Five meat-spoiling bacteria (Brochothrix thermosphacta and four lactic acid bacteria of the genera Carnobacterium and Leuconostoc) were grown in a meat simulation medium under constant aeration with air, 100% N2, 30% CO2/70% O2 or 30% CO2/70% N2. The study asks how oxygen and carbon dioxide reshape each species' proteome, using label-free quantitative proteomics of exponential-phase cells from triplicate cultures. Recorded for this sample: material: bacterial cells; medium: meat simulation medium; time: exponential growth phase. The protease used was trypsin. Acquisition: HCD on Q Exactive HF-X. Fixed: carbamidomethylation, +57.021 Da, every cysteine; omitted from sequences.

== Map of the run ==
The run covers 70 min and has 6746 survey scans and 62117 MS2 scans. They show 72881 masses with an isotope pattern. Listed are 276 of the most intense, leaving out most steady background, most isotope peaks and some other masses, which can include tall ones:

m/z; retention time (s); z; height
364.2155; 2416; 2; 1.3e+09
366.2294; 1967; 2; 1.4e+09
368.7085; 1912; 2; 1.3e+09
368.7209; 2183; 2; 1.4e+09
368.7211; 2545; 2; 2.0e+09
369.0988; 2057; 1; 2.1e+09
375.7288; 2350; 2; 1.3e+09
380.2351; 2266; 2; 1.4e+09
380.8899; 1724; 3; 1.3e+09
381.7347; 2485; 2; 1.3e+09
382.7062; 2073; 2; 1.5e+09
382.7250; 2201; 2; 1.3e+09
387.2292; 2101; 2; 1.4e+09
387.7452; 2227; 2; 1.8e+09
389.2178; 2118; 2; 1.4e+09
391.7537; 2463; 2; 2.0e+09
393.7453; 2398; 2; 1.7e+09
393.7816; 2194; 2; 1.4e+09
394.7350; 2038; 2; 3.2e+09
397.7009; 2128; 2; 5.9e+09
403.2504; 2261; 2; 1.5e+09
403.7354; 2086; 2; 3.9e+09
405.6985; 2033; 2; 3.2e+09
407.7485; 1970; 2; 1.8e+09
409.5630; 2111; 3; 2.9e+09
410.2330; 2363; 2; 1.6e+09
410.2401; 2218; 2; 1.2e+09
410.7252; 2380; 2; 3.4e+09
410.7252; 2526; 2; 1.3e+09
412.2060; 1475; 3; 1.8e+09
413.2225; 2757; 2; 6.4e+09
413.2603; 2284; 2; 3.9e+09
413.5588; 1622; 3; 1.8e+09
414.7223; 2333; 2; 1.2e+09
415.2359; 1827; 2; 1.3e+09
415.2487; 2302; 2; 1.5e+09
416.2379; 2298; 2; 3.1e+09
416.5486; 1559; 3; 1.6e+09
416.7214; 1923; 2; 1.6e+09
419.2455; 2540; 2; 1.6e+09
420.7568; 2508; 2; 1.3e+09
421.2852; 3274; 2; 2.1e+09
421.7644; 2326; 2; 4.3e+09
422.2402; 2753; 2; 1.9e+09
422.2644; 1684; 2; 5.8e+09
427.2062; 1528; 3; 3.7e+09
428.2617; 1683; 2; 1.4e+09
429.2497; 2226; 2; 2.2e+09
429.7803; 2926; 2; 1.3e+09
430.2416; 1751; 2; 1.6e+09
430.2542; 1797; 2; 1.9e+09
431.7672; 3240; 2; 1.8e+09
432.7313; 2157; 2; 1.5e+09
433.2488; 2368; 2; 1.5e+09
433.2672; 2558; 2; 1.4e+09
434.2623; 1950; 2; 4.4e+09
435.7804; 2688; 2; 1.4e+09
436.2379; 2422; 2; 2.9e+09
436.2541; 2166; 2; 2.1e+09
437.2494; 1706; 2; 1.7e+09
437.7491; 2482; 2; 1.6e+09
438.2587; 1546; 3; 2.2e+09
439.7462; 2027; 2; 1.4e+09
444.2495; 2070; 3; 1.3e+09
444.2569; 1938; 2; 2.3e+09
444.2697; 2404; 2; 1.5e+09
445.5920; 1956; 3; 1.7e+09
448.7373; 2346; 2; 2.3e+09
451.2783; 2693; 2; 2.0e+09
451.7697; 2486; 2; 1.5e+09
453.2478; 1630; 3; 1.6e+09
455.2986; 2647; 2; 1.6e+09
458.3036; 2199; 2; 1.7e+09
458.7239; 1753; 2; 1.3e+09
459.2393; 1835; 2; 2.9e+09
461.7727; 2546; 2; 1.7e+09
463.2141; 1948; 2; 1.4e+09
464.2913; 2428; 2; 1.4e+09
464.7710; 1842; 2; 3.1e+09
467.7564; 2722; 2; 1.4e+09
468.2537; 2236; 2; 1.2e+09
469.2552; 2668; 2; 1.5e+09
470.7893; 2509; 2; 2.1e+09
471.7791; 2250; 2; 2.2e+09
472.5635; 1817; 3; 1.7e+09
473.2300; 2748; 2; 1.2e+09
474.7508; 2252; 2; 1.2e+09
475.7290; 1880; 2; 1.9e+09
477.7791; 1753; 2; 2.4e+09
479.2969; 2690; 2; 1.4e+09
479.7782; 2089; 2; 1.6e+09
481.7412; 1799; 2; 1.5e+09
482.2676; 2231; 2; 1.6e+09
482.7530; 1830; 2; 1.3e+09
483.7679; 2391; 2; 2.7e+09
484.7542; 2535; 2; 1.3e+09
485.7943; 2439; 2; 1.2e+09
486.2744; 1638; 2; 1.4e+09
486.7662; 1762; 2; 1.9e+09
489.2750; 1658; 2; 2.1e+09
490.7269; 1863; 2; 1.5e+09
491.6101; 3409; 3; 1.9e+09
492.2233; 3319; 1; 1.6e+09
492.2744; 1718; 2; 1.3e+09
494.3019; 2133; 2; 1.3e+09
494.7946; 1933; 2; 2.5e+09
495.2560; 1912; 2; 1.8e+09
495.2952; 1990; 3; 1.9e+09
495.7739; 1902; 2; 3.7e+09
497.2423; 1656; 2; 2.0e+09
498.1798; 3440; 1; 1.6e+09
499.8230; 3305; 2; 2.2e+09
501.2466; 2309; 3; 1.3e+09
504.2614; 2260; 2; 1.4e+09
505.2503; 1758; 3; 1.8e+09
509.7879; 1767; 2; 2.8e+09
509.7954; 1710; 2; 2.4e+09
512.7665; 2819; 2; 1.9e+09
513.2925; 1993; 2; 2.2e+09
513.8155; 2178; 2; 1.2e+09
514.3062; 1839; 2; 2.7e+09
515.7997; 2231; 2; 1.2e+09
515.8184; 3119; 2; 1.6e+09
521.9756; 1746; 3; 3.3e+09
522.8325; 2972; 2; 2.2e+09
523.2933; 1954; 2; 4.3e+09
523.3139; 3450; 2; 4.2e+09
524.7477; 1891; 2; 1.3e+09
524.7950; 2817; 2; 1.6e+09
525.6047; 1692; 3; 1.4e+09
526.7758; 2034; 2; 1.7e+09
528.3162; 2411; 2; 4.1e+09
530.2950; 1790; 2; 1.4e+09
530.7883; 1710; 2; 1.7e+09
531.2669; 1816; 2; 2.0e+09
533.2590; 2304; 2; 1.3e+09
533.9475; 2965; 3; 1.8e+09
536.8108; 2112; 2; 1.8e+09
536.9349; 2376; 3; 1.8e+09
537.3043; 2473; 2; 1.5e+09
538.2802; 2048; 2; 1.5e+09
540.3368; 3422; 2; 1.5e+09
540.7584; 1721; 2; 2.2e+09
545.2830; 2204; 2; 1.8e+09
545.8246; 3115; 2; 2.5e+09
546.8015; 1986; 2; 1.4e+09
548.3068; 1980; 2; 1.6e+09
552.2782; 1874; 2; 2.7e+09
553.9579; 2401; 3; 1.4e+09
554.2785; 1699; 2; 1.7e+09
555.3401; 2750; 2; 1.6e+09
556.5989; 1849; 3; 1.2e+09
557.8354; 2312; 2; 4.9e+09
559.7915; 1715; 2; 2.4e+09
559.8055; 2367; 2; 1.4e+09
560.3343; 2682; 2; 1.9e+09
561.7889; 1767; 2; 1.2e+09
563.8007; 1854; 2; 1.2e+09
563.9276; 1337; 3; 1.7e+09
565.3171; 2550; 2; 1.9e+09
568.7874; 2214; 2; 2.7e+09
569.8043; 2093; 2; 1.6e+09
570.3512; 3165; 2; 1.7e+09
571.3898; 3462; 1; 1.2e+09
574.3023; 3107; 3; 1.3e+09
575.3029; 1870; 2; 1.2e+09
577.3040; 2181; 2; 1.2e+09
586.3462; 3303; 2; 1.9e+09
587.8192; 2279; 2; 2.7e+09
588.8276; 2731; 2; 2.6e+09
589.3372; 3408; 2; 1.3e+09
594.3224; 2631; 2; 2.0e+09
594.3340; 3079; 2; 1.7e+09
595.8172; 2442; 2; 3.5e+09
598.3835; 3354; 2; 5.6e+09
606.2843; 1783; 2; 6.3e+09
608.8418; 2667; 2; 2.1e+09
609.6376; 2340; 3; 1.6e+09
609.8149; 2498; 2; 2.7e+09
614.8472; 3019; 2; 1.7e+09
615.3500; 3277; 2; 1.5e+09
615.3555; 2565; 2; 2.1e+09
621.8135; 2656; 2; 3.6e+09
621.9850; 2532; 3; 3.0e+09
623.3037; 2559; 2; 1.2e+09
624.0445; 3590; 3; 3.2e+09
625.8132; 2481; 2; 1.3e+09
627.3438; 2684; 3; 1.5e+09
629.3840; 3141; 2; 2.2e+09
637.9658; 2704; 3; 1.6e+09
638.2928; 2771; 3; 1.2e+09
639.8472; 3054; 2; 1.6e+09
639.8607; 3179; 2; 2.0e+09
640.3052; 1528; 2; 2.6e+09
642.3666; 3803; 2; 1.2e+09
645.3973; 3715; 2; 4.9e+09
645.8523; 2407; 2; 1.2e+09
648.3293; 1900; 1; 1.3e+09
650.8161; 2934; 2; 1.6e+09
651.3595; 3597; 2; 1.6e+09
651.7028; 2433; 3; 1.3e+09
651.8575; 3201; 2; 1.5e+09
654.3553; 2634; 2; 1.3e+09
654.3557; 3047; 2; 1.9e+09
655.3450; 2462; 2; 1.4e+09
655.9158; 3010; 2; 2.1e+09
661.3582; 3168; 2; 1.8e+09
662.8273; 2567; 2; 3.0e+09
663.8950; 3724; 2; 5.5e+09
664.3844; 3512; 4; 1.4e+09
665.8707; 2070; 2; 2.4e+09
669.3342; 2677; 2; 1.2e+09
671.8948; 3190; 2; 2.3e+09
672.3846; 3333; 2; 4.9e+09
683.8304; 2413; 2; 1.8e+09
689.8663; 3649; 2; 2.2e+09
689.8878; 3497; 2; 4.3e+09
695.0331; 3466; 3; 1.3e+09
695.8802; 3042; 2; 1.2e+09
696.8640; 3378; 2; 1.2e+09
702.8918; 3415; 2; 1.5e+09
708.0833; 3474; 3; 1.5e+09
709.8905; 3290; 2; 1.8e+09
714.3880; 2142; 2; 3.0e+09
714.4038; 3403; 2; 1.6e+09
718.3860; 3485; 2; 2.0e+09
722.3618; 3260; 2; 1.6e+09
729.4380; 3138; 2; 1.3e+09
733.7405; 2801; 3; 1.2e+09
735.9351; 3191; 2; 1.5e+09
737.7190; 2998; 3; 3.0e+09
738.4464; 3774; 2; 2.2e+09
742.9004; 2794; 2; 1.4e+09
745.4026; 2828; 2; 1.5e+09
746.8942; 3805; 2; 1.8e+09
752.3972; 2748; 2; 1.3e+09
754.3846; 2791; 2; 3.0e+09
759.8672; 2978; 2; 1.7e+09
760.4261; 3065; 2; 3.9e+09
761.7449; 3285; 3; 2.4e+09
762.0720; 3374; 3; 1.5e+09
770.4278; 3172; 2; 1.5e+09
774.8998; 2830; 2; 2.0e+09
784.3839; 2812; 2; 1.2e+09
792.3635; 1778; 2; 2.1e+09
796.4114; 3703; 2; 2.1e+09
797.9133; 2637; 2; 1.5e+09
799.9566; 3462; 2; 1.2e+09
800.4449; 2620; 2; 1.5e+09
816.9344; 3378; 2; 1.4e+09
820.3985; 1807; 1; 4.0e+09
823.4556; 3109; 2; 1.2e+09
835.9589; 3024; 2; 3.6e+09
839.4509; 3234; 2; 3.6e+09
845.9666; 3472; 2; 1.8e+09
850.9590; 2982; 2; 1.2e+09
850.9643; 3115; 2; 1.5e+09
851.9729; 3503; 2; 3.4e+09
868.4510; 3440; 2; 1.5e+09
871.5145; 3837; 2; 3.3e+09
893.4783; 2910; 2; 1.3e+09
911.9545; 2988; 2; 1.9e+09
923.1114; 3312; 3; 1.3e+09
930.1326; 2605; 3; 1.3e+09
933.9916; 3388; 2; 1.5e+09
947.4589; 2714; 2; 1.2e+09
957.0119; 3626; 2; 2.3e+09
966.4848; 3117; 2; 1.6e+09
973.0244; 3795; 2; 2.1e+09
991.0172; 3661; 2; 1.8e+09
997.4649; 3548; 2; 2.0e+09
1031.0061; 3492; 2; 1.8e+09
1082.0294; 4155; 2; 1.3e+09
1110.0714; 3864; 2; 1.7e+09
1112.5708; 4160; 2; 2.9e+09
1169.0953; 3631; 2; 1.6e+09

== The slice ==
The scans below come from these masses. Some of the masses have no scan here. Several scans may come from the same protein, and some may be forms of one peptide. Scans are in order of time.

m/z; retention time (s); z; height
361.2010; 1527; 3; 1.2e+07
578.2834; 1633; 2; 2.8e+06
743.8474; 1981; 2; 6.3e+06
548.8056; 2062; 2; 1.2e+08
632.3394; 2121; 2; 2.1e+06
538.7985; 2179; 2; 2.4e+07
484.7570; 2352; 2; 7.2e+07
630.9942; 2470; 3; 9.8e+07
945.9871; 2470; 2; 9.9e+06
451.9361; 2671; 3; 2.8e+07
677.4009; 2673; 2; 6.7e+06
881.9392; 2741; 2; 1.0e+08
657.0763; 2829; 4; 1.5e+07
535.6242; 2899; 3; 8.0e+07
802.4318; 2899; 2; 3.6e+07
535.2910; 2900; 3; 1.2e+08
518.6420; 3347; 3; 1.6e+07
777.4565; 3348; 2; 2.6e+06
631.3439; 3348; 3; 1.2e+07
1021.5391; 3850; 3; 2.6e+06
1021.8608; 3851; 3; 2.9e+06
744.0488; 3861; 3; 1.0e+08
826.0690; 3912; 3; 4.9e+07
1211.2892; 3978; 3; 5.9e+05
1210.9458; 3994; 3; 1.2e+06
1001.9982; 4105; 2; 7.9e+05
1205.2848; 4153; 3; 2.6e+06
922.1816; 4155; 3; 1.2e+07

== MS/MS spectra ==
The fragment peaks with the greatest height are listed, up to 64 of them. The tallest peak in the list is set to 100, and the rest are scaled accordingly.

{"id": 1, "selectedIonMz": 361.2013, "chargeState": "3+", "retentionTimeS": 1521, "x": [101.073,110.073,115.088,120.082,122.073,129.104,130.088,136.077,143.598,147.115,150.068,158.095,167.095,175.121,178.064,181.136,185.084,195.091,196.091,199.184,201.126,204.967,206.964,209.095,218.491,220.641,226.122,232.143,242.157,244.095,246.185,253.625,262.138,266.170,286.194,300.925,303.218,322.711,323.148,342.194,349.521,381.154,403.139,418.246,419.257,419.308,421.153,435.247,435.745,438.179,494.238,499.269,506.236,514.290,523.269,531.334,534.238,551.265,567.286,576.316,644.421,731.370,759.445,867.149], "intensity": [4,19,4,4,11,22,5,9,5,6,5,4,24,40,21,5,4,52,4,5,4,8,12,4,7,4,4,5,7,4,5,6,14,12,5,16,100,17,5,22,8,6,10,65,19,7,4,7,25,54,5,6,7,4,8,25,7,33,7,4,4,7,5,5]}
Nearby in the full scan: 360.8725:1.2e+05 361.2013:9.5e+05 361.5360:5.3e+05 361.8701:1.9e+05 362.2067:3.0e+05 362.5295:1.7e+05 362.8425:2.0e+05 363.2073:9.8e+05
Explained peaks: 175.12 y1 +R, 303.22 y2 +K, 418.25 y3 +D, 531.33 y4 +L, 266.17 y4^2+, 644.42 y5 +L, 322.71 y5^2+, 759.45 y6 +D, 342.19 y8^3+ +HQ, 195.09 b2 +GH, 323.15 b3 +Q, 438.18 b4 +D, 551.27 b5 +L, 158.10 y1-NH3, 286.19 y2-NH3, 143.60 y2-NH3^2+, 435.25 y7-H2O^2+, 435.75 y7-NH3^2+, 421.15 b4-NH3, 534.24 b5-NH3, 167.10 a2, 523.27 a5, 244.10 internal QD, 381.15 internal HQD, 101.07 imm(Q), 110.07 imm(H)
Leading candidate: GHQDLLDKR [0.99]

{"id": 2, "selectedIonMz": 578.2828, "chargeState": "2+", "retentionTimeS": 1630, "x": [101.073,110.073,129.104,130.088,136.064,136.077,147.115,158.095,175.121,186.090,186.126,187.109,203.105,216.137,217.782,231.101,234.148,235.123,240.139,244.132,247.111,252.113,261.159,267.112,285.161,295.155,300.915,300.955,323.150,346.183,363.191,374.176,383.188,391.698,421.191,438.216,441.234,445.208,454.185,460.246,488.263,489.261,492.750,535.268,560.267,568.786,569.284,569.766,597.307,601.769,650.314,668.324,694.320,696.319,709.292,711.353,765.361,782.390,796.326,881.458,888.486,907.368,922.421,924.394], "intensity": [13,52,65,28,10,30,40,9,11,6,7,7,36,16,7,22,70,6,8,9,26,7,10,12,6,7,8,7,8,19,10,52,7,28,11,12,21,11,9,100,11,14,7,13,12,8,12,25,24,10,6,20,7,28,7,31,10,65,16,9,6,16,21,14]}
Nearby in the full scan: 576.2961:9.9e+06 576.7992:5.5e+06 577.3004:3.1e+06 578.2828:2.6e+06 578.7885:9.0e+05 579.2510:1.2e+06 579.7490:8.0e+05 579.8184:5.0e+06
Explained peaks: 147.12 y1 +K, 234.15 y2 +S, 363.19 y3 +E, 460.25 y4 +P, 597.31 y5 +H, 711.35 y6 +N, 782.39 y7 +A, 391.70 y7^2+, 881.46 y8 +V, 441.23 y8^2+, 374.18 b3 +(pyro)-EYV, 696.32 b6 +ANH, 922.42 b8 +PE, 129.10 y1-H2O, 130.09 y1-NH3, 216.14 y2-H2O, 694.32 y6-NH3, 765.36 y7-NH3, 383.19 y7-NH3^2+, 247.11 a2, 346.18 a3, 668.32 a6, 569.77 p-NH3^2+, 158.10 internal AN-CO, 186.09 internal AN, 235.12 internal HP, 252.11 internal NH, 285.16 internal VAN, 323.15 internal ANH, 110.07 imm(H), 136.08 imm(Y)
Leading candidate: (pyro)-EYVANHPESK [0.75]

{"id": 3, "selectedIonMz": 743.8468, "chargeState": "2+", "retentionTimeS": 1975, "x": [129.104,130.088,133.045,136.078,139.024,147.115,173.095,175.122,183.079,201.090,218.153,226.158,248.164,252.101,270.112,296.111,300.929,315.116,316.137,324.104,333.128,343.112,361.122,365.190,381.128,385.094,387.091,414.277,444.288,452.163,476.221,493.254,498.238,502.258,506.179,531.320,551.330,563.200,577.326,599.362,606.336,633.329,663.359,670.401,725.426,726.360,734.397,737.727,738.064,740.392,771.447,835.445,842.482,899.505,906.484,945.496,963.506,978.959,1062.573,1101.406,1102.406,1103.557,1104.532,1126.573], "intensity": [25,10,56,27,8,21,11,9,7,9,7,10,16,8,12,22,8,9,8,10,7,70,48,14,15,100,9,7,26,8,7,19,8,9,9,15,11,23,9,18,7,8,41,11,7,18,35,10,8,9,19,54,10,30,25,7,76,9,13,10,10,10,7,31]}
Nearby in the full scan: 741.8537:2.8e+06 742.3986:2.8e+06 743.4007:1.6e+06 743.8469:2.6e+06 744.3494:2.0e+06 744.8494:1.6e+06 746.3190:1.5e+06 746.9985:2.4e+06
Explained peaks: 147.12 y1 +K, 218.15 y2 +A, 365.19 y3 +M(ox), 493.25 y4 +Q, 606.34 y5 +I, 663.36 y6 +G, 734.40 y7 +A, 835.45 y8 +T, 906.48 y9 +A, 963.51 y10 +G, 1126.57 y11 +Y, 201.09 b2 +EA, 361.12 b3 +C, 129.10 y1-H2O, 130.09 y1-NH3, 476.22 y4-NH3, 599.36 y6-CH4SO, 670.40 y7-CH4SO, 771.45 y8-CH4SO, 842.48 y9-CH4SO, 899.51 y10-CH4SO, 945.50 y10-H2O, 1062.57 y11-CH4SO, 183.08 b2-H2O, 343.11 b3-H2O, 506.18 b4-H2O, 563.20 b5-H2O, 173.10 a2, 333.13 a3, 296.11 internal CY-CO, 324.10 internal CY, 381.13 internal CYG, 452.16 internal ACYG, 133.05 imm(C(cam)), 136.08 imm(Y)
Leading candidate: EACYGATAGIQM(ox)AK [0.99]

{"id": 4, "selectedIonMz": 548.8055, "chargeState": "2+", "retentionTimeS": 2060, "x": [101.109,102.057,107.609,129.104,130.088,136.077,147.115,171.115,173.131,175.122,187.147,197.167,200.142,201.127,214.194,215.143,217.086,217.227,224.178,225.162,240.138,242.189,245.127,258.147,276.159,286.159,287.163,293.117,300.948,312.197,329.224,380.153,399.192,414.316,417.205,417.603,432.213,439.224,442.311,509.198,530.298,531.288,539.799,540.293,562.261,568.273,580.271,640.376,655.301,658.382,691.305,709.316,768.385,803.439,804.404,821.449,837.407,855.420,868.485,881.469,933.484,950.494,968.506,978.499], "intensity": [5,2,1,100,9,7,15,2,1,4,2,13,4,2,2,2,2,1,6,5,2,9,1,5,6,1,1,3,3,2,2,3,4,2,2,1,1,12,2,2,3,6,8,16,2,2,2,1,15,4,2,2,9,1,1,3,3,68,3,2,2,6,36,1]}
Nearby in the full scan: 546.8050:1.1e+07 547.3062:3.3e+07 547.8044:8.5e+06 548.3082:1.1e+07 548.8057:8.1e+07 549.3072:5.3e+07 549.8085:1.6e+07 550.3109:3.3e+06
Explained peaks: 147.12 y1 +K, 276.16 y2 +E, 439.22 y3 +Y, 568.27 y4 +E, 655.30 y5 +S, 768.39 y6 +I, 855.42 y7 +S, 968.51 y8 +L, 242.19 b2 +KL, 329.22 b3 +S, 442.31 b4 +I, 658.38 b6 +SE, 821.45 b7 +Y, 950.49 b8 +E, 129.10 y1-H2O, 130.09 y1-NH3, 258.15 y2-H2O, 837.41 y7-H2O, 224.18 b2-H2O, 225.16 b2-NH3, 312.20 b3-NH3, 640.38 b6-H2O, 803.44 b7-H2O, 101.11 a1, 214.19 a2, 539.80 p-H2O^2+, 540.29 p-NH3^2+, 173.13 internal LS-CO, 201.13 internal LS, 217.09 internal SE, 293.12 internal EY, 380.15 internal SEY, 417.21 internal SISE, 102.06 imm(E), 136.08 imm(Y)
Leading candidate: KLSISEYEK [0.99]

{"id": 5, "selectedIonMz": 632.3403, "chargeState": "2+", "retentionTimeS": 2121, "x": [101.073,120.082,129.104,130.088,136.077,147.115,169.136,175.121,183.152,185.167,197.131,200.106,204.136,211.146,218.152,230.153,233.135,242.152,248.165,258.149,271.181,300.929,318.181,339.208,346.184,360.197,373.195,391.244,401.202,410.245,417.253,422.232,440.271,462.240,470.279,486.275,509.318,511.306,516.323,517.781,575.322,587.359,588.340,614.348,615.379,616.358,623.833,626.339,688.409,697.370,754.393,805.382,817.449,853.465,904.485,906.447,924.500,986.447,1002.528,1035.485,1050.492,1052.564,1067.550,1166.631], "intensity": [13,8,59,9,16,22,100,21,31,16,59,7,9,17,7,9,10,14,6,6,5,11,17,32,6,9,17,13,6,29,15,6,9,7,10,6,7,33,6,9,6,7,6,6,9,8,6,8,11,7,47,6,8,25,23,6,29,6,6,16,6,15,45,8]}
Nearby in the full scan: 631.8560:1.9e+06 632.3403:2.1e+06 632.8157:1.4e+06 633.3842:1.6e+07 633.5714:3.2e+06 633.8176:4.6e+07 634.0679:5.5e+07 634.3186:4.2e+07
Explained peaks: 147.12 y1 +K, 204.14 y2 +G, 318.18 y3 +N, 417.25 y4 +V, 516.32 y5 +V, 587.36 y6 +A, 688.41 y7 +T, 817.45 y8 +E, 904.49 y9 +S, 1067.55 y10 +Y, 1166.63 y11 +V, 197.13 b2 +PV, 360.20 b3 +Y, 129.10 y1-H2O, 130.09 y1-NH3, 169.14 a2, 623.83 p-NH3^2+, 136.08 imm(Y)
Leading candidate: PVYSETAVVNGK [0.99]

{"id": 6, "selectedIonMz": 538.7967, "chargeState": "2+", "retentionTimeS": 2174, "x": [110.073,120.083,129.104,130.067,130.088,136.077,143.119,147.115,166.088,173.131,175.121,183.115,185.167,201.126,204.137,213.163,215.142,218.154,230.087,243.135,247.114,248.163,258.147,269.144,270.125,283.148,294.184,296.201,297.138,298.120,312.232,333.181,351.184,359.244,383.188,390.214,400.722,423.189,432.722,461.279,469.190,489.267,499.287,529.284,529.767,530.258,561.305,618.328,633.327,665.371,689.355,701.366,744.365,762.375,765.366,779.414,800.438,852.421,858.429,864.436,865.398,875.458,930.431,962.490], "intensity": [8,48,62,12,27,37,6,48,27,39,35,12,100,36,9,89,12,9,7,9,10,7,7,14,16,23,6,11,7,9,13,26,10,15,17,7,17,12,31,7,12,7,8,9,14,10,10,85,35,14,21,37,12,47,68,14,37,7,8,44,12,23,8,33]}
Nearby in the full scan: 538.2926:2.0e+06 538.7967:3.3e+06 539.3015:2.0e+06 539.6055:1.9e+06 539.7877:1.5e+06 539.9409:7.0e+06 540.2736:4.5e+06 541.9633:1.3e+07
Explained peaks: 175.12 y1 +R, 359.24 y3 +IA, 561.31 y5 +SD, 618.33 y6 +G, 765.37 y7 +M(ox), 383.19 y7^2+, 864.44 y8 +V, 432.72 y8^2+, 489.27 y9^2+ +L, 213.16 b2 +VL, 312.23 b3 +V, 701.37 y7-CH4SO, 351.18 y7-CH4SO^2+, 800.44 y8-CH4SO, 400.72 y8-CH4SO^2+, 185.17 a2
Leading candidate: VLVM(ox)GSDIAR [0.90]

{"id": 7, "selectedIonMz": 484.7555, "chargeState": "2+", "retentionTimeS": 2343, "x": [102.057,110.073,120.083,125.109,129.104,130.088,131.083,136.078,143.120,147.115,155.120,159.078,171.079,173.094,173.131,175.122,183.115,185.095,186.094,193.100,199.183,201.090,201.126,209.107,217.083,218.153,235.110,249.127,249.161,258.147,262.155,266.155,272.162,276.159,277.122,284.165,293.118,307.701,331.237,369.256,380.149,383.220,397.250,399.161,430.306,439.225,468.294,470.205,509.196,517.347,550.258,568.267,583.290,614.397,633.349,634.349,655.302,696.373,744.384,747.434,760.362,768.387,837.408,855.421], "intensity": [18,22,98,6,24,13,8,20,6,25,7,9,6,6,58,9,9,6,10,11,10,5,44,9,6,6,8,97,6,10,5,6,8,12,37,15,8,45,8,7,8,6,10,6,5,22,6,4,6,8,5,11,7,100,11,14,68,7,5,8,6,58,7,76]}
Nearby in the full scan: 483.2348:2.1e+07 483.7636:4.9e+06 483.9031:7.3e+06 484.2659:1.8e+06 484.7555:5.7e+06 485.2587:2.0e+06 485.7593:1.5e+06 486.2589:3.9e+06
Against scan 4, this peptide measures about 128.10 Da lighter. The peaks in common include that scan's y1, y2, y3, y4, y5, y6 and y7. Moved by the same mass: that scan's b3 to 201.13 (b2 here).
Explained peaks: 147.12 y1 +K, 276.16 y2 +E, 439.23 y3 +Y, 568.27 y4 +E, 655.30 y5 +S, 768.39 y6 +I, 855.42 y7 +S, 201.13 b2 +LS, 129.10 y1-H2O, 130.09 y1-NH3, 258.15 y2-H2O, 550.26 y4-H2O, 837.41 y7-H2O, 183.12 b2-H2O, 173.13 a2, 380.15 internal SEY, 509.20 internal SEYE, 102.06 imm(E), 136.08 imm(Y)
Leading candidate: LSISEYEK [0.99]

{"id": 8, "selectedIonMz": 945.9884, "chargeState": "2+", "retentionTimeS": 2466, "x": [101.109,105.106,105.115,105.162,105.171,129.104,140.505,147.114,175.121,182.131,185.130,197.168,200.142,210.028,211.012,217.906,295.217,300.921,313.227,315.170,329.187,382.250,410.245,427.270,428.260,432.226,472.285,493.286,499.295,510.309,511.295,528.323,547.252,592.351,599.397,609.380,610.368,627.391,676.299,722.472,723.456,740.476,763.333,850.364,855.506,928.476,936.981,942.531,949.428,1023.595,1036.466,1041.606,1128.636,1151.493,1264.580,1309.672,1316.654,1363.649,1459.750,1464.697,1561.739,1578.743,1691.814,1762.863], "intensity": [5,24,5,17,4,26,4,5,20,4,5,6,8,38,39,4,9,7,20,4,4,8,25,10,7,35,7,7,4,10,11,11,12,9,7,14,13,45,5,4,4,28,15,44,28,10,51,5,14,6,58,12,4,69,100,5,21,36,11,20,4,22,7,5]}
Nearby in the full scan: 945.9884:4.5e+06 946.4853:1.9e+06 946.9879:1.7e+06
Explained peaks: 175.12 y1 +R, 432.23 y3 +QE, 547.25 y4 +D, 676.30 y5 +E, 763.33 y6 +S, 850.36 y7 +S, 949.43 y8 +V, 1036.47 y9 +S, 1151.49 y10 +D, 1264.58 y11 +I, 1363.65 y12 +V, 1464.70 y13 +T, 1578.74 y14 +N, 1691.81 y15 +L, 1762.86 y16 +A, 200.14 b2 +KA, 313.23 b3 +L, 427.27 b4 +N, 528.32 b5 +T, 627.39 b6 +V, 740.48 b7 +I, 855.51 b8 +D, 428.26 b8^2+, 942.53 b9 +S, 1041.61 b10 +V, 1128.64 b11 +S, 1459.75 b14 +SED, 182.13 b2-H2O, 295.22 b3-H2O, 410.25 b4-NH3, 510.31 b5-H2O, 511.30 b5-NH3, 609.38 b6-H2O, 610.37 b6-NH3, 722.47 b7-H2O, 723.46 b7-NH3, 1023.60 b10-H2O, 101.11 a1, 599.40 a6, 936.98 p-H2O^2+, 185.13 internal AL, 315.17 internal NTV, 329.19 internal LNT
Leading candidate: KALNTVIDSVSSEDQER [0.99]

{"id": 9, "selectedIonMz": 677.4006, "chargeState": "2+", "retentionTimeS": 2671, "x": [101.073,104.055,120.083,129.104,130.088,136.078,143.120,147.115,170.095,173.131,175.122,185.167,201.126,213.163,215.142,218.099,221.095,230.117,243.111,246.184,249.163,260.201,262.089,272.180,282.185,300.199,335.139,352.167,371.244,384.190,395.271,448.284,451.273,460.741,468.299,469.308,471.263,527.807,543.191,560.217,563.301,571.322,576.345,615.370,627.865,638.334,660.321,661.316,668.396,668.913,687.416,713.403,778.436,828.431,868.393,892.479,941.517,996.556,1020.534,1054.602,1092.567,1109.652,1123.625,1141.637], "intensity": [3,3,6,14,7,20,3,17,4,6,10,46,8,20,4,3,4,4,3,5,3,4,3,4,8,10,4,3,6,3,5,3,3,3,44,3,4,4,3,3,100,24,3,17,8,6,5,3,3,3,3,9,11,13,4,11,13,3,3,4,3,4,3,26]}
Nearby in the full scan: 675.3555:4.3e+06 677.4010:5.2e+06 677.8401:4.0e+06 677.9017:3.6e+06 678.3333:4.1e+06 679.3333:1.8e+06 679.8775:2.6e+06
Explained peaks: 147.12 y1 +K, 260.20 y2 +L, 448.28 y4 +TS, 576.35 y5 +Q, 713.40 y6 +H, 828.43 y7 +D, 941.52 y8 +L, 471.26 y8^2+, 1054.60 y9 +L, 527.81 y9^2+, 1141.64 y10 +S, 571.32 y10^2+, 627.87 y11^2+ +I, 213.16 b2 +VI, 300.20 b3 +S, 129.10 y1-H2O, 130.09 y1-NH3, 1123.63 y10-H2O, 282.19 b3-H2O, 395.27 b4-H2O, 185.17 a2, 668.40 p-H2O^2+, 101.07 imm(Q)
Leading candidate: VISLLDHQTSLK [0.99]

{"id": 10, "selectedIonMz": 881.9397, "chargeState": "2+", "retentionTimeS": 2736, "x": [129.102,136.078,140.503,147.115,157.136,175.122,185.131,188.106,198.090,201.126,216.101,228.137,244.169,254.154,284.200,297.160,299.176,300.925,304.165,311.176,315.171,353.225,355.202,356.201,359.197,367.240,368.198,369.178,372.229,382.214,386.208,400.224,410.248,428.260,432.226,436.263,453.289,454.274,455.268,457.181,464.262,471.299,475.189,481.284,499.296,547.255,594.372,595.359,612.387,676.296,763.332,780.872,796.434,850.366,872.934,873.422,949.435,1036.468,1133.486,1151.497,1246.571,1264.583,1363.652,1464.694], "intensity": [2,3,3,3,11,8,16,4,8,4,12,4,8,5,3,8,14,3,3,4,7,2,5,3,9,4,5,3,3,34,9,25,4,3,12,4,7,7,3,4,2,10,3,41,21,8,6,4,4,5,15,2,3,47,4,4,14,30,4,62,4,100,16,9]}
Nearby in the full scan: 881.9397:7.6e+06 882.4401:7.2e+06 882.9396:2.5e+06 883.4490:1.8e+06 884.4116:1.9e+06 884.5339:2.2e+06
Compared with scan 8, this peptide measures about 128.10 Da lighter. Recurring here: scan 8's y6, y7, y8, y9, y10, y11, y12 and y13. Moved by the same mass: that scan's b3 to 185.13 (b2 here), b4 to 299.18 (b3 here), b5 to 400.22 (b4 here), b6 to 499.30 (b5 here).
Explained peaks: 175.12 y1 +R, 304.17 y2 +E, 432.23 y3 +Q, 547.26 y4 +D, 676.30 y5 +E, 763.33 y6 +S, 850.37 y7 +S, 949.44 y8 +V, 1036.47 y9 +S, 1151.50 y10 +D, 1264.58 y11 +I, 1363.65 y12 +V, 1464.69 y13 +T, 185.13 b2 +AL, 299.18 b3 +N, 400.22 b4 +T, 499.30 b5 +V, 1133.49 y10-H2O, 1246.57 y11-H2O, 780.87 y14-H2O^2+, 382.21 b4-H2O, 481.28 b5-H2O, 594.37 b6-H2O, 595.36 b6-NH3, 796.43 b8-H2O, 157.14 a2, 372.23 a4, 471.30 a5, 872.93 p-H2O^2+, 873.42 p-NH3^2+, 188.11 internal NT-CO, 198.09 internal NT-H2O, 201.13 internal TV, 216.10 internal NT, 228.14 internal LN, 297.16 internal NTV-H2O, 315.17 internal NTV
Leading candidate: ALNTVIDSVSSEDQER [0.99]

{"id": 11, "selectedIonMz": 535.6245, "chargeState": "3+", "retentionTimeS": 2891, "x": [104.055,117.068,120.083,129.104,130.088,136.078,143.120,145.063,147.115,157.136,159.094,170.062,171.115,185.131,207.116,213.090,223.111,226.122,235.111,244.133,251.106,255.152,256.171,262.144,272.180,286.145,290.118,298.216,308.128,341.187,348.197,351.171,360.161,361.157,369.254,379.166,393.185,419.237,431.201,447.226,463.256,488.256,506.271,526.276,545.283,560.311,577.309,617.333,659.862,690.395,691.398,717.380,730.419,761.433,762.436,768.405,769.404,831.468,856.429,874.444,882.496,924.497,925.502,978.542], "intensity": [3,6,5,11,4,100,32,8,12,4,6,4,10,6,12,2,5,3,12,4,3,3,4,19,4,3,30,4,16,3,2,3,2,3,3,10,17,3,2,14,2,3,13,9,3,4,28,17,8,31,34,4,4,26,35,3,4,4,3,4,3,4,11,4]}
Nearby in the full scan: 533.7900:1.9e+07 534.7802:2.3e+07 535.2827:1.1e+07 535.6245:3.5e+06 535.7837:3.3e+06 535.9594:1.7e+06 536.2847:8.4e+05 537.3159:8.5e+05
Explained peaks: 147.12 y1 +K, 262.14 y2 +D, 447.23 y4 +GQ, 560.31 y5 +I, 617.33 y6 +G, 730.42 y7 +I, 831.47 y8 +T, 978.54 y9 +F, 659.86 y12^2+ +PDK, 717.38 y13^2+ +D, 171.12 b2 +GI, 286.15 b3 +D, 874.44 b8, 129.10 y1-H2O, 130.09 y1-NH3, 244.13 y2-H2O, 856.43 b8-H2O, 143.12 a2, 341.19 internal PDK, 419.24 internal FTIG, 488.26 internal PDKF, 120.08 imm(F)
Leading candidate: GIDPDKFTIGIGQDK with an M+1 precursor [0.99]

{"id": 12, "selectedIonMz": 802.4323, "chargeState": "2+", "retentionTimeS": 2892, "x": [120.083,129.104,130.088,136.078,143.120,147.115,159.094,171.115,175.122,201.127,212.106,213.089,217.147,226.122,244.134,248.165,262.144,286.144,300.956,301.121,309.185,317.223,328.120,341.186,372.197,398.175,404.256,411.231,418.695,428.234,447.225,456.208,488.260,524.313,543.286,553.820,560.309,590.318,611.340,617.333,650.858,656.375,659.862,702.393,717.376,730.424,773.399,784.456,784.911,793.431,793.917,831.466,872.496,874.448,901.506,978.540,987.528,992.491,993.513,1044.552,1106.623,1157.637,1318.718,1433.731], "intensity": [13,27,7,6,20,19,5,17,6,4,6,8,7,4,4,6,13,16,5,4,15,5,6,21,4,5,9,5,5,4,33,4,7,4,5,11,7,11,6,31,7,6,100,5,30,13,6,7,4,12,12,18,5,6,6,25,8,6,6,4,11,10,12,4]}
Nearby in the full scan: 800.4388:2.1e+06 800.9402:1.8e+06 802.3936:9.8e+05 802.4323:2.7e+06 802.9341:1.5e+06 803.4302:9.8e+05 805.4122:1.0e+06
Explained peaks: 147.12 y1 +K, 262.14 y2 +D, 447.23 y4 +GQ, 560.31 y5 +I, 617.33 y6 +G, 730.42 y7 +I, 831.47 y8 +T, 978.54 y9 +F, 1106.62 y10 +K, 553.82 y10^2+, 611.34 y11^2+ +D, 1318.72 y12 +P, 659.86 y12^2+, 1433.73 y13 +D, 717.38 y13^2+, 171.12 b2 +GI, 286.14 b3 +D, 773.40 b7, 874.45 b8 +T, 987.53 b9 +I, 1044.55 b10 +G, 1157.64 b11 +I, 129.10 y1-H2O, 130.09 y1-NH3, 244.13 y2-H2O, 372.20 y3-H2O, 543.29 y5-NH3, 650.86 y12-H2O^2+, 143.12 a2, 793.43 p-H2O^2+, 793.92 p-NH3^2+, 213.09 internal DP, 301.12 internal GQD, 328.12 internal DPD, 341.19 internal PDK, 488.26 internal PDKF, 702.39 internal PDKFTI, 120.08 imm(F)
Leading candidate: GIDPDKFTIGIGQDK [0.99]

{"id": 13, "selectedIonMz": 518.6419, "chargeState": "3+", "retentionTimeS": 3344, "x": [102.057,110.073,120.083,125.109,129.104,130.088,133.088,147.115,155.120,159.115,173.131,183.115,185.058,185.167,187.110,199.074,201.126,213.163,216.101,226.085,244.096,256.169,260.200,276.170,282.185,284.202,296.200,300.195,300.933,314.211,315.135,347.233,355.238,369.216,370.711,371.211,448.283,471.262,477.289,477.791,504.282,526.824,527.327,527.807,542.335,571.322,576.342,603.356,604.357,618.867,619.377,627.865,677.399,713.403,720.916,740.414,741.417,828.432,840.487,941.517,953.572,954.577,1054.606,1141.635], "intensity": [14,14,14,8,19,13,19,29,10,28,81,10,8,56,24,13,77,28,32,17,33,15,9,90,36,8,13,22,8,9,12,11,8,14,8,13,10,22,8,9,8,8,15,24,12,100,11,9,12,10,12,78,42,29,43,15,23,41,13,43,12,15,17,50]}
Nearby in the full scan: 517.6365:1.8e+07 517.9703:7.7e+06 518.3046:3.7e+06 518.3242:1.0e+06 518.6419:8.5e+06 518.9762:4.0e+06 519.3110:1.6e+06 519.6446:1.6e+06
Compared with scan 9, this peptide measures about 200.12 Da heavier. The peaks in common include that scan's y7, y8, y8^2+, y9, y9^2+, y10, y10^2+ and y11^2+.
Explained peaks: 147.12 y1 +K, 260.20 y2 +L, 347.23 y3 +S, 448.28 y4 +T, 576.34 y5 +Q, 713.40 y6 +H, 828.43 y7 +D, 941.52 y8 +L, 471.26 y8^2+, 1054.61 y9 +L, 527.81 y9^2+, 1141.64 y10 +S, 571.32 y10^2+, 627.87 y11^2+ +I, 677.40 y12^2+ +V, 720.92 y13^2+ +S, 201.13 b2 +LS, 300.20 b3 +V, 129.10 y1-H2O, 130.09 y1-NH3, 183.12 b2-H2O, 282.19 b3-H2O, 173.13 a2, 159.12 internal SV-CO, 185.17 internal VI-CO, 187.11 internal SV, 213.16 internal VI, 296.20 internal ISL-H2O, 314.21 internal ISL, 110.07 imm(H)
Leading candidate: LSVISLLDHQTSLK [0.99]

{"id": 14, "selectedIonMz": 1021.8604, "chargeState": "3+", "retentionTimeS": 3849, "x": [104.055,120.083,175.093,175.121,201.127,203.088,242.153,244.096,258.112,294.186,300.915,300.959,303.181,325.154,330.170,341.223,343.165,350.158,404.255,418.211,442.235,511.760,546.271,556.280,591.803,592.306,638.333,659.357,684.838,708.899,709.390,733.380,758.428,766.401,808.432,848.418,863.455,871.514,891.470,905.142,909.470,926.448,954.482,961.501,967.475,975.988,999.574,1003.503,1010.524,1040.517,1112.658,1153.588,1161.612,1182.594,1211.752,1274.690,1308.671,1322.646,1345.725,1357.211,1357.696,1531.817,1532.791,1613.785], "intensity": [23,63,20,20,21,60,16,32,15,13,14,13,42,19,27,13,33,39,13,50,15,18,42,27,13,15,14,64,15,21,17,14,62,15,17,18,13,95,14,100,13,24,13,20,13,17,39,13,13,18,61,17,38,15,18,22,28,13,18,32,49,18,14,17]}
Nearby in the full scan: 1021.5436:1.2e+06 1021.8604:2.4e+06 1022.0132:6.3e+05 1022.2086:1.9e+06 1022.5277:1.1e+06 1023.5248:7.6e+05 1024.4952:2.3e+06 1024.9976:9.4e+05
Explained peaks: 404.26 y3 +KEK, 733.38 y6 +DVD, 848.42 y7 +D, 961.50 y8 +L, 1161.61 y10 +SL, 1274.69 y11 +L, 1345.73 y12 +A, 708.90 y13^2+ +A, 1531.82 y14 +N(deam), 766.40 y14^2+, 1308.67 y25^2+, 1357.21 y26^2+ +P, 203.09 b2 +MA, 350.16 b3 +F, 1040.52 b10-H2O, 175.09 a2, 258.11 internal AAN(deam), 294.19 internal PPV, 104.06 imm(M), 120.08 imm(F)
Leading candidate: MAFPPVTQDAVTMAAN(deam)AALSLLDDVDKEK with an M+1 precursor [0.85]

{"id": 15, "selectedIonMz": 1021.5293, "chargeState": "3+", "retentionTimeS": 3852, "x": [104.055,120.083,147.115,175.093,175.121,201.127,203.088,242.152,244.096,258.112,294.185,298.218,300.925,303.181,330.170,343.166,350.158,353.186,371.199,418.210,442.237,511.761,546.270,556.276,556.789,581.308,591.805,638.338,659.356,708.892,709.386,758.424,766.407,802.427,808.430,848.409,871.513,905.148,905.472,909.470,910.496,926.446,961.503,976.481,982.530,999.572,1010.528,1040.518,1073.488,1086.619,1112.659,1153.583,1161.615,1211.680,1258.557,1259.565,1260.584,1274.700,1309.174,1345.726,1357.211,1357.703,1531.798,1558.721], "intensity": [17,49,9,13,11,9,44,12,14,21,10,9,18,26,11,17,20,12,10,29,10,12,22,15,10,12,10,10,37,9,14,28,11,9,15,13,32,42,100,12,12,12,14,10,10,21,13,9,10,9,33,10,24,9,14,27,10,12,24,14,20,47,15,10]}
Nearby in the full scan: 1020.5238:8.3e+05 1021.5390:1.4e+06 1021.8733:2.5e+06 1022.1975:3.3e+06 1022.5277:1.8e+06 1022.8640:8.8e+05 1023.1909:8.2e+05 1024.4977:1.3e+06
Explained peaks: 147.12 y1 +K, 848.41 y7, 961.50 y8 +L, 1161.62 y10 +SL, 581.31 y10^2+, 1274.70 y11 +L, 1345.73 y12 +A, 708.89 y13^2+ +A, 1531.80 y14 +N(deam), 766.41 y14^2+, 1357.21 y26^2+, 203.09 b2 +MA, 350.16 b3 +F, 175.09 a2, 258.11 internal AAN(deam), 294.19 internal PPV, 371.20 internal N(deam)AAL, 104.06 imm(M), 120.08 imm(F), 1357.70 y26^2+ M+1
Leading candidate: MAFPPVTQDAVTMAAN(deam)AALSLLDDVDKEK [0.80]; else MAFPPVTQDAVTMAANAALSLLDDVDKEK with an M+1 precursor [0.05]

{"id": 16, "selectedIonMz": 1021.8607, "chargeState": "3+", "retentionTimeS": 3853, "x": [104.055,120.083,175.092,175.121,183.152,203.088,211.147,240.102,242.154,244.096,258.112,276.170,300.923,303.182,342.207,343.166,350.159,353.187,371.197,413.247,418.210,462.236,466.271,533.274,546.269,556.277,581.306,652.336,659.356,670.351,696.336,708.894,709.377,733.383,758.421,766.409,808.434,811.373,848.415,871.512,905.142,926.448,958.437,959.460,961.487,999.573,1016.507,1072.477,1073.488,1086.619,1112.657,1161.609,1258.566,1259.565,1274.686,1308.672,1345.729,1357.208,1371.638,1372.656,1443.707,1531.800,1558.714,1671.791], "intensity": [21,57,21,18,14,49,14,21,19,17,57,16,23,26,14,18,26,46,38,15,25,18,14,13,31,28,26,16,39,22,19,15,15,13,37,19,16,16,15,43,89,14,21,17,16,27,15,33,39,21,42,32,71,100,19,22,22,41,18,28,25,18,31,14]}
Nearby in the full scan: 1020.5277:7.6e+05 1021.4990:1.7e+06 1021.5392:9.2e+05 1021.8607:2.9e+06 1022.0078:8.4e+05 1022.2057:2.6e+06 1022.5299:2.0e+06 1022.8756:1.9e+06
Explained peaks: 733.38 y6, 848.42 y7 +D, 961.49 y8 +L, 1161.61 y10 +SL, 581.31 y10^2+, 1274.69 y11 +L, 1345.73 y12 +A, 708.89 y13^2+ +A, 1531.80 y14 +N(deam), 766.41 y14^2+, 1308.67 y25^2+, 1357.21 y26^2+ +P, 905.14 y26^3+, 203.09 b2 +MA, 350.16 b3 +F, 1371.64 b13-H2O, 1372.66 b13-NH3, 1443.71 b14-NH3, 175.09 a2, 258.11 internal AAN(deam), 342.21 internal LLD, 371.20 internal N(deam)AAL, 104.06 imm(M), 120.08 imm(F)
Leading candidate: MAFPPVTQDAVTMAAN(deam)AALSLLDDVDKEK with an M+1 precursor [0.90]

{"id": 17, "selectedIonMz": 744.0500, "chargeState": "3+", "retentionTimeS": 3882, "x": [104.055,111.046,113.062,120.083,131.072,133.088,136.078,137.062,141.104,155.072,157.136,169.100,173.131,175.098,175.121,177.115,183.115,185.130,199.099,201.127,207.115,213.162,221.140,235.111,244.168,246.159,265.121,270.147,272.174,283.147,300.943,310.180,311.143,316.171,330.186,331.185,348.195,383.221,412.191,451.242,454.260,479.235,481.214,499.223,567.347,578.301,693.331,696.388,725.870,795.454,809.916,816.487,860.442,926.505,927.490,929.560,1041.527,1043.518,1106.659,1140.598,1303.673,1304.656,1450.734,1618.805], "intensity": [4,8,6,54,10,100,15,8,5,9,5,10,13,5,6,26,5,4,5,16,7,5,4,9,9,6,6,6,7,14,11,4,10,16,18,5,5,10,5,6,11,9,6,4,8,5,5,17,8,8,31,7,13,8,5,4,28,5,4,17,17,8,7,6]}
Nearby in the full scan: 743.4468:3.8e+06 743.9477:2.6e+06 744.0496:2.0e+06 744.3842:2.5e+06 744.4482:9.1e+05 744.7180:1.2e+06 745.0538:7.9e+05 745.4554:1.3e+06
Explained peaks: 175.12 y1 +R, 246.16 y2 +A, 383.22 y3 +H, 454.26 y4 +A, 567.35 y5 +L, 696.39 y6 +E, 795.45 y7 +V, 926.51 y8 +M, 1041.53 y9 +D, 1140.60 y10 +V, 1303.67 y11 +Y, 1450.73 y12 +F, 725.87 y12^2+, 809.92 y14^2+ +PA, 860.44 y15^2+ +T, 201.13 b2 +IS, 348.20 b3 +F, 183.12 b2-H2O, 330.19 b3-H2O, 173.13 a2, 141.10 internal PA-CO, 157.14 internal LA-CO, 169.10 internal PA, 185.13 internal LA, 207.12 internal SF-CO, 235.11 internal SF, 265.12 internal YT, 270.15 internal TPA, 283.15 internal FY-CO, 311.14 internal FY, 316.17 internal PAF, 412.19 internal FYT, 479.24 internal PAFY, 499.22 internal SFYT, 578.30 internal PAFYV, 693.33 internal PAFYVD, 104.06 imm(M), 120.08 imm(F), 136.08 imm(Y)
Leading candidate: ISFYTPAFYVDMVELAHAR [0.99]

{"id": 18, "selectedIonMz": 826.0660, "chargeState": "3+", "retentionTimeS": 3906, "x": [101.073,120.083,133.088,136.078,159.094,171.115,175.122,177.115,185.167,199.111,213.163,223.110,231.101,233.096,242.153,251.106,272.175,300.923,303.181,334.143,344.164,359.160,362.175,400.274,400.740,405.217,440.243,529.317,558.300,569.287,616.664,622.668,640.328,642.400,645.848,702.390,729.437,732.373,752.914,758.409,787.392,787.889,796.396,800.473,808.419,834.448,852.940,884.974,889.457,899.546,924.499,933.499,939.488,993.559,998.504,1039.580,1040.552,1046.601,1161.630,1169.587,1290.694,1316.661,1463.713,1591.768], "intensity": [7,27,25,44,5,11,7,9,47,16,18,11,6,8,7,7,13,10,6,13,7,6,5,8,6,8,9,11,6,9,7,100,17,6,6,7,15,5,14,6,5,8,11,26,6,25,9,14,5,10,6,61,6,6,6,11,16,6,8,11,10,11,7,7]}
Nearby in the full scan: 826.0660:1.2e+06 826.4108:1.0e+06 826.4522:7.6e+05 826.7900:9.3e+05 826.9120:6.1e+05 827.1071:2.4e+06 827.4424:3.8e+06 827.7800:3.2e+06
Explained peaks: 175.12 y1 +R, 303.18 y2 +Q, 440.24 y3 +H, 569.29 y4 +E, 640.33 y5 +A, 939.49 y7 +IW, 1040.55 y8 +T, 1169.59 y9 +E, 1316.66 y10 +F, 1463.71 y11 +F, 732.37 y11^2+, 796.40 y12^2+ +Q, 852.94 y13^2+ +I, 998.50 y15^2+ +QY, 251.11 b2 +YS, 787.39 y12-H2O^2+, 787.89 y12-NH3^2+, 233.10 b2-H2O, 334.14 b3-H2O, 223.11 a2, 359.16 internal TEQ, 405.22 internal QYI, 101.07 imm(Q), 120.08 imm(F), 136.08 imm(Y), 159.09 imm(W)
Leading candidate: YSTEQYIQFFETIWAEHQR [0.99]

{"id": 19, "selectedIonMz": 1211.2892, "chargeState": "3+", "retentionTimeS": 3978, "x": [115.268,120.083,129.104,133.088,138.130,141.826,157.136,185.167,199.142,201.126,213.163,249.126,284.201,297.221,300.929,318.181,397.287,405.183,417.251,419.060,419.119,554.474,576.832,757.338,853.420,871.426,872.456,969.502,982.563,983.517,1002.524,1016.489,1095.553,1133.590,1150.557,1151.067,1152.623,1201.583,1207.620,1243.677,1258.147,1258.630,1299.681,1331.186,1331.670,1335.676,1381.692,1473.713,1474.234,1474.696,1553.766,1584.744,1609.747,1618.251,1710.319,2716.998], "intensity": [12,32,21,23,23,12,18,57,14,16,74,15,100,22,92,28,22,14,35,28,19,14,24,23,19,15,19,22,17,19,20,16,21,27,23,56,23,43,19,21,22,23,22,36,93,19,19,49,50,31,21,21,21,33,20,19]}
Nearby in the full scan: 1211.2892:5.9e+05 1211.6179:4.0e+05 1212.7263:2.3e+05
Explained peaks: 318.18 y3 +NGK, 417.25 y4 +V, 213.16 b2 +VI, 284.20 b3 +A, 397.29 b4 +L, 969.50 b9, 129.10 y1-H2O, 185.17 a2, 120.08 imm(F)
Leading candidate: VIALEDDNVFLTGDIM(ox)DFWRPVYSETAVVNGK with an M+2 precursor [0.45]; else VIALEDDNVFLTGDIMDFW(ox)RPVYSETAVVNGK with an M+2 precursor [0.15]

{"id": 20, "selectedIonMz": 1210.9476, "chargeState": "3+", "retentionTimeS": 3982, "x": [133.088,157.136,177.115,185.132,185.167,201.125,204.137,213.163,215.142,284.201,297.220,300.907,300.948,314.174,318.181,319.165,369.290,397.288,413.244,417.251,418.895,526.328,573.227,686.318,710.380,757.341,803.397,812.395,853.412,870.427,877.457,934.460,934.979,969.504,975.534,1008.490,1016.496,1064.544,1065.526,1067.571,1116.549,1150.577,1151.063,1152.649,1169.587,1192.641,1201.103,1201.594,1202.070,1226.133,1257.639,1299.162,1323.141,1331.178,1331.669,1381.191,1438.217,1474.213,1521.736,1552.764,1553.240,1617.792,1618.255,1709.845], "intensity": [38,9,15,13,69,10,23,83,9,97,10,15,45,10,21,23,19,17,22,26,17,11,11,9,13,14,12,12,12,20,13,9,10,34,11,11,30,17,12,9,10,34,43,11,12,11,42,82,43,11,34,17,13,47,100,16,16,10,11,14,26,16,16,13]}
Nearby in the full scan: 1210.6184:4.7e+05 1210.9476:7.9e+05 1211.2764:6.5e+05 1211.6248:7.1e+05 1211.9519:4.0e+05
Explained peaks: 204.14 y2 +GK, 319.17 y3 +N(deam), 877.46 y15^2+, 934.98 y16^2+ +D, 1008.49 y17^2+ +M(ox), 1151.06 y20^2+ +GDI, 1201.59 y21^2+ +T, 1331.67 y23^2+ +FL, 1381.19 y24^2+ +V, 1438.22 y25^2+ +N, 1553.24 y27^2+ +DD, 1617.79 y28^2+ +E, 1709.85 y30^2+ +AL, 213.16 b2 +VI, 284.20 b3 +A, 397.29 b4 +L, 526.33 b5 +E, 870.43 b8 +DDN, 969.50 b9 +V, 1116.55 b10 +F, 1150.58 y11-NH3, 1169.59 y21-CH4SO^2+, 1323.14 y23-NH3^2+, 853.41 b8-NH3, 185.17 a2, 369.29 a4, 157.14 internal IA-CO, 185.13 internal IA, 215.14 internal LT, 314.17 internal ALE
Leading candidate: VIALEDDNVFLTGDIM(ox)DFWRPVYSETAVVN(deam)GK [0.85]

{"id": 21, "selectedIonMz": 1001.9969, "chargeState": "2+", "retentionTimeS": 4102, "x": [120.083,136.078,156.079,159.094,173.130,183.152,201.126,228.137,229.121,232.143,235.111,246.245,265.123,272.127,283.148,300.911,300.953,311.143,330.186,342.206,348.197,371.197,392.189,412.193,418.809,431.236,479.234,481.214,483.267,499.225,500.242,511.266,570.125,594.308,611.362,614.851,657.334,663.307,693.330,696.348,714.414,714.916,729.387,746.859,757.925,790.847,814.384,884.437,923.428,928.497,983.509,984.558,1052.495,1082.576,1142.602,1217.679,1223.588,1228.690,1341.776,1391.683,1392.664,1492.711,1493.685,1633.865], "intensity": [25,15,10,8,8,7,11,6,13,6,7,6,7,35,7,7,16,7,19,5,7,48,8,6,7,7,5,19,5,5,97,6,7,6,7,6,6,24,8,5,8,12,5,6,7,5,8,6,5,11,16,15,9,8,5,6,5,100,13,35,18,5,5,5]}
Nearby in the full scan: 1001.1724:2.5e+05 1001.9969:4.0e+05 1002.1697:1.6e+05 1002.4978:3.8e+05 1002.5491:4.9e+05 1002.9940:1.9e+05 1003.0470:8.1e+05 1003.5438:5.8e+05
Relative to scan 17, this peptide measures about 227.15 Da lighter. Shared peaks include that scan's b2 and b3. Moved by the same mass, divided by the ion's charge: scan 17's y9 to 814.38 (y7 here), y12 to 1223.59 (y10 here), y14^2+ to 696.35 (y12^2+ here), y15^2+ to 746.86 (y13^2+ here).
Explained peaks: 156.08 y1 +H, 814.38 y7, 1223.59 y10 +FYV, 1391.68 y12 +PA, 696.35 y12^2+, 1492.71 y13 +T, 746.86 y13^2+, 201.13 b2 +IS, 348.20 b3 +F, 511.27 b4 +Y, 330.19 b3-H2O, 594.31 b5-H2O, 173.13 a2, 483.27 a4, 120.08 imm(F), 136.08 imm(Y)
Leading candidate: ISFYTPAFYVDMVELAH [0.90]

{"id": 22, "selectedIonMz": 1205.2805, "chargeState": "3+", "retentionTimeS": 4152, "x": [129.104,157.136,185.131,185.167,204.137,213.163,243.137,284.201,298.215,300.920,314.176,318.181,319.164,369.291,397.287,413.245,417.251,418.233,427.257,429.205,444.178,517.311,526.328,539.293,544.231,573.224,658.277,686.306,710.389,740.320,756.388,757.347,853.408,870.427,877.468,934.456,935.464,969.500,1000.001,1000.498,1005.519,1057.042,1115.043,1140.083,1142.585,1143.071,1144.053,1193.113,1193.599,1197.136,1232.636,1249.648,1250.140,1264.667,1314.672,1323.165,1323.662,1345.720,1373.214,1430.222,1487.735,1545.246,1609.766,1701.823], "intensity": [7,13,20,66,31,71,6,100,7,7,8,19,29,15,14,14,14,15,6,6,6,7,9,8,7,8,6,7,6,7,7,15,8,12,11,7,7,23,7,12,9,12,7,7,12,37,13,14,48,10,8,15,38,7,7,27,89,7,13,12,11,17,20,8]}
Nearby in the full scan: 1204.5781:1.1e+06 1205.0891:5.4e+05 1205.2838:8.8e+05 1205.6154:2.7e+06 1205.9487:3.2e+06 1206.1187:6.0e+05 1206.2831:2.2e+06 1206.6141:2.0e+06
Compared with scan 5, the neutral mass is about 2350.15 Da heavier. Shared peaks include that scan's y2, y3 and y4.
Explained peaks: 204.14 y2 +GK, 318.18 y3 +N, 417.25 y4 +V, 710.39 y13^2+, 1000.00 y17^2+, 1142.59 y20^2+ +GDI, 1249.65 y22^2+ +LT, 1323.17 y23^2+ +F, 213.16 b2 +VI, 284.20 b3 +A, 397.29 b4 +L, 526.33 b5 +E, 756.39 b7 +DD, 870.43 b8 +N, 969.50 b9 +V, 129.10 y1-H2O, 1314.67 y23-NH3^2+, 853.41 b8-NH3, 185.17 a2, 369.29 a4, 298.22 internal IAL, 314.18 internal ALE, 427.26 internal IALE, 429.21 internal ALED, 444.18 internal DDNV, 1000.50 y17^2+ M+1, 1250.14 y22^2+ M+1
Leading candidate: VIALEDDNVFLTGDIMDFWRPVYSETAVVNGK [0.90]

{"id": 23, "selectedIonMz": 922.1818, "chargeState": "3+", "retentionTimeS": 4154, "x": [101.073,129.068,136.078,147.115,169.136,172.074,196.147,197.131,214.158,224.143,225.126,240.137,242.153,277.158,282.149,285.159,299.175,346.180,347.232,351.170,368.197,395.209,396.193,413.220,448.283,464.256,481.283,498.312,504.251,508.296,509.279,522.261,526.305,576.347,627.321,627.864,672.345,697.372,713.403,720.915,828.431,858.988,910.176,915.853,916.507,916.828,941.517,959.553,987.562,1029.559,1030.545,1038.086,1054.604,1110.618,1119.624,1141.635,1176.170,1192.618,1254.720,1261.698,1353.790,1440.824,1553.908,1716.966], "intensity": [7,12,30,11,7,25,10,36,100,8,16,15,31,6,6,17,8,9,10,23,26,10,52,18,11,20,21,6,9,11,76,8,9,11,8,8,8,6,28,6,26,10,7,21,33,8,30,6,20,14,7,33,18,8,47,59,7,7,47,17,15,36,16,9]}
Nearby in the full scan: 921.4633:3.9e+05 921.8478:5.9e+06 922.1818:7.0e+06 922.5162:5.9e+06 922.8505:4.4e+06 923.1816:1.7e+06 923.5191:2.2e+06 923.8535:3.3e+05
Explained peaks: 147.12 y1 +K, 347.23 y3 +SL, 448.28 y4 +T, 576.35 y5 +Q, 713.40 y6 +H, 828.43 y7 +D, 941.52 y8 +L, 1054.60 y9 +L, 1141.64 y10 +S, 1254.72 y11 +I, 627.86 y11^2+, 1353.79 y12 +V, 1440.82 y13 +S, 720.92 y13^2+, 1553.91 y14 +L, 1716.97 y15 +Y, 858.99 y15^2+, 987.56 y18^2+ +GSL, 1038.09 y19^2+ +T, 1119.62 y20^2+ +Y, 1176.17 y21^2+ +I, 1261.70 y23^2+ +GN, 242.15 b2 +QI, 299.18 b3 +G, 413.22 b4 +N, 526.31 b5 +I, 1110.62 y20-H2O^2+, 224.14 b2-H2O, 225.13 b2-NH3, 282.15 b3-NH3, 395.21 b4-H2O, 396.19 b4-NH3, 508.30 b5-H2O, 509.28 b5-NH3, 672.35 b6-NH3, 1029.56 b10-H2O, 1192.62 b11-H2O, 101.07 a1, 214.16 a2, 498.31 a5, 172.07 internal GN, 277.16 internal IY, 285.16 internal IGN, 136.08 imm(Y)
Leading candidate: QIGNIYTGSLYLSVISLLDHQTSLK with an M+1 precursor [0.99]

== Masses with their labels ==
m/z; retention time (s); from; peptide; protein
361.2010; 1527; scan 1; GHQDLLDKR; Hydroxymethylglutaryl-CoA synthase (A0A2R8A2H4)
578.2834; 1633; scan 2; (pyro)-EYVANHPESK (uncertain); Hydroxymethylglutaryl-CoA synthase (A0A2R8A2H4), if the peptide is right
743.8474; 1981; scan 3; EACYGATAGIQM(ox)AK; Hydroxymethylglutaryl-CoA synthase (A0A2R8A2H4)
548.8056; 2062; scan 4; KLSISEYEK; Hydroxymethylglutaryl-CoA synthase (A0A2R8A2H4)
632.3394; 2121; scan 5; PVYSETAVVNGK; Hydroxymethylglutaryl-CoA synthase (A0A2R8A2H4)
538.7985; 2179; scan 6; VLVM(ox)GSDIAR; Hydroxymethylglutaryl-CoA synthase (A0A2R8A2H4)
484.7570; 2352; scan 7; LSISEYEK; Hydroxymethylglutaryl-CoA synthase (A0A2R8A2H4)
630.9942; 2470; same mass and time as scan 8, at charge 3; KALNTVIDSVSSEDQER; Hydroxymethylglutaryl-CoA synthase (A0A2R8A2H4)
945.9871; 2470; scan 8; KALNTVIDSVSSEDQER; Hydroxymethylglutaryl-CoA synthase (A0A2R8A2H4)
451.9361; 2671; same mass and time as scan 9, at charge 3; VISLLDHQTSLK; Hydroxymethylglutaryl-CoA synthase (A0A2R8A2H4)
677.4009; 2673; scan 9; VISLLDHQTSLK; Hydroxymethylglutaryl-CoA synthase (A0A2R8A2H4)
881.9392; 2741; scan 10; ALNTVIDSVSSEDQER; Hydroxymethylglutaryl-CoA synthase (A0A2R8A2H4)
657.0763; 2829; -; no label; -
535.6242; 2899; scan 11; GIDPDKFTIGIGQDK with an M+1 precursor; Hydroxymethylglutaryl-CoA synthase (A0A2R8A2H4)
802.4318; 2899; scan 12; GIDPDKFTIGIGQDK; Hydroxymethylglutaryl-CoA synthase (A0A2R8A2H4)
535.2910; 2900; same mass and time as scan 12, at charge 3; GIDPDKFTIGIGQDK; Hydroxymethylglutaryl-CoA synthase (A0A2R8A2H4)
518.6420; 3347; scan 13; LSVISLLDHQTSLK; Hydroxymethylglutaryl-CoA synthase (A0A2R8A2H4)
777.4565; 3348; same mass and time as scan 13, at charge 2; LSVISLLDHQTSLK; Hydroxymethylglutaryl-CoA synthase (A0A2R8A2H4)
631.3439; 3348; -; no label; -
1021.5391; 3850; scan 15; MAFPPVTQDAVTMAAN(deam)AALSLLDDVDKEK (uncertain); Hydroxymethylglutaryl-CoA synthase (A0A2R8A2H4)
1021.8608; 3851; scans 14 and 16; MAFPPVTQDAVTMAAN(deam)AALSLLDDVDKEK with an M+1 precursor; Hydroxymethylglutaryl-CoA synthase (A0A2R8A2H4)
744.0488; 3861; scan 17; ISFYTPAFYVDMVELAHAR; Hydroxymethylglutaryl-CoA synthase (A0A2R8A2H4)
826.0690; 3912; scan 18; YSTEQYIQFFETIWAEHQR; Hydroxymethylglutaryl-CoA synthase (A0A2R8A2H4)
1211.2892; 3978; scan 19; VIALEDDNVFLTGDIM(ox)DFWRPVYSETAVVNGK with an M+2 precursor (only a guess); Hydroxymethylglutaryl-CoA synthase (A0A2R8A2H4), if the peptide is right
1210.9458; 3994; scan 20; VIALEDDNVFLTGDIM(ox)DFWRPVYSETAVVN(deam)GK; Hydroxymethylglutaryl-CoA synthase (A0A2R8A2H4)
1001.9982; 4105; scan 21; ISFYTPAFYVDMVELAH; Hydroxymethylglutaryl-CoA synthase (A0A2R8A2H4)
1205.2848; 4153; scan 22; VIALEDDNVFLTGDIMDFWRPVYSETAVVNGK; Hydroxymethylglutaryl-CoA synthase (A0A2R8A2H4)
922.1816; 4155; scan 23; QIGNIYTGSLYLSVISLLDHQTSLK with an M+1 precursor; Hydroxymethylglutaryl-CoA synthase (A0A2R8A2H4)

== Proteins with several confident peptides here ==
- Scans 1, 3, 4, 5, 6, 7, 8, 9, 10, 11, 12, 13, 14, 15, 16, 17, 18, 20, 21, 22 and 23: 17 peptides of Hydroxymethylglutaryl-CoA synthase (CKN69_05820, A0A2R8A2H4). These scans cover residues 8-70, 109-122, 133-142, 168-218, 242-258, 272-296, 331-339 and 341-349 of its 388 residues. Scans 2 and 19 may belong here too.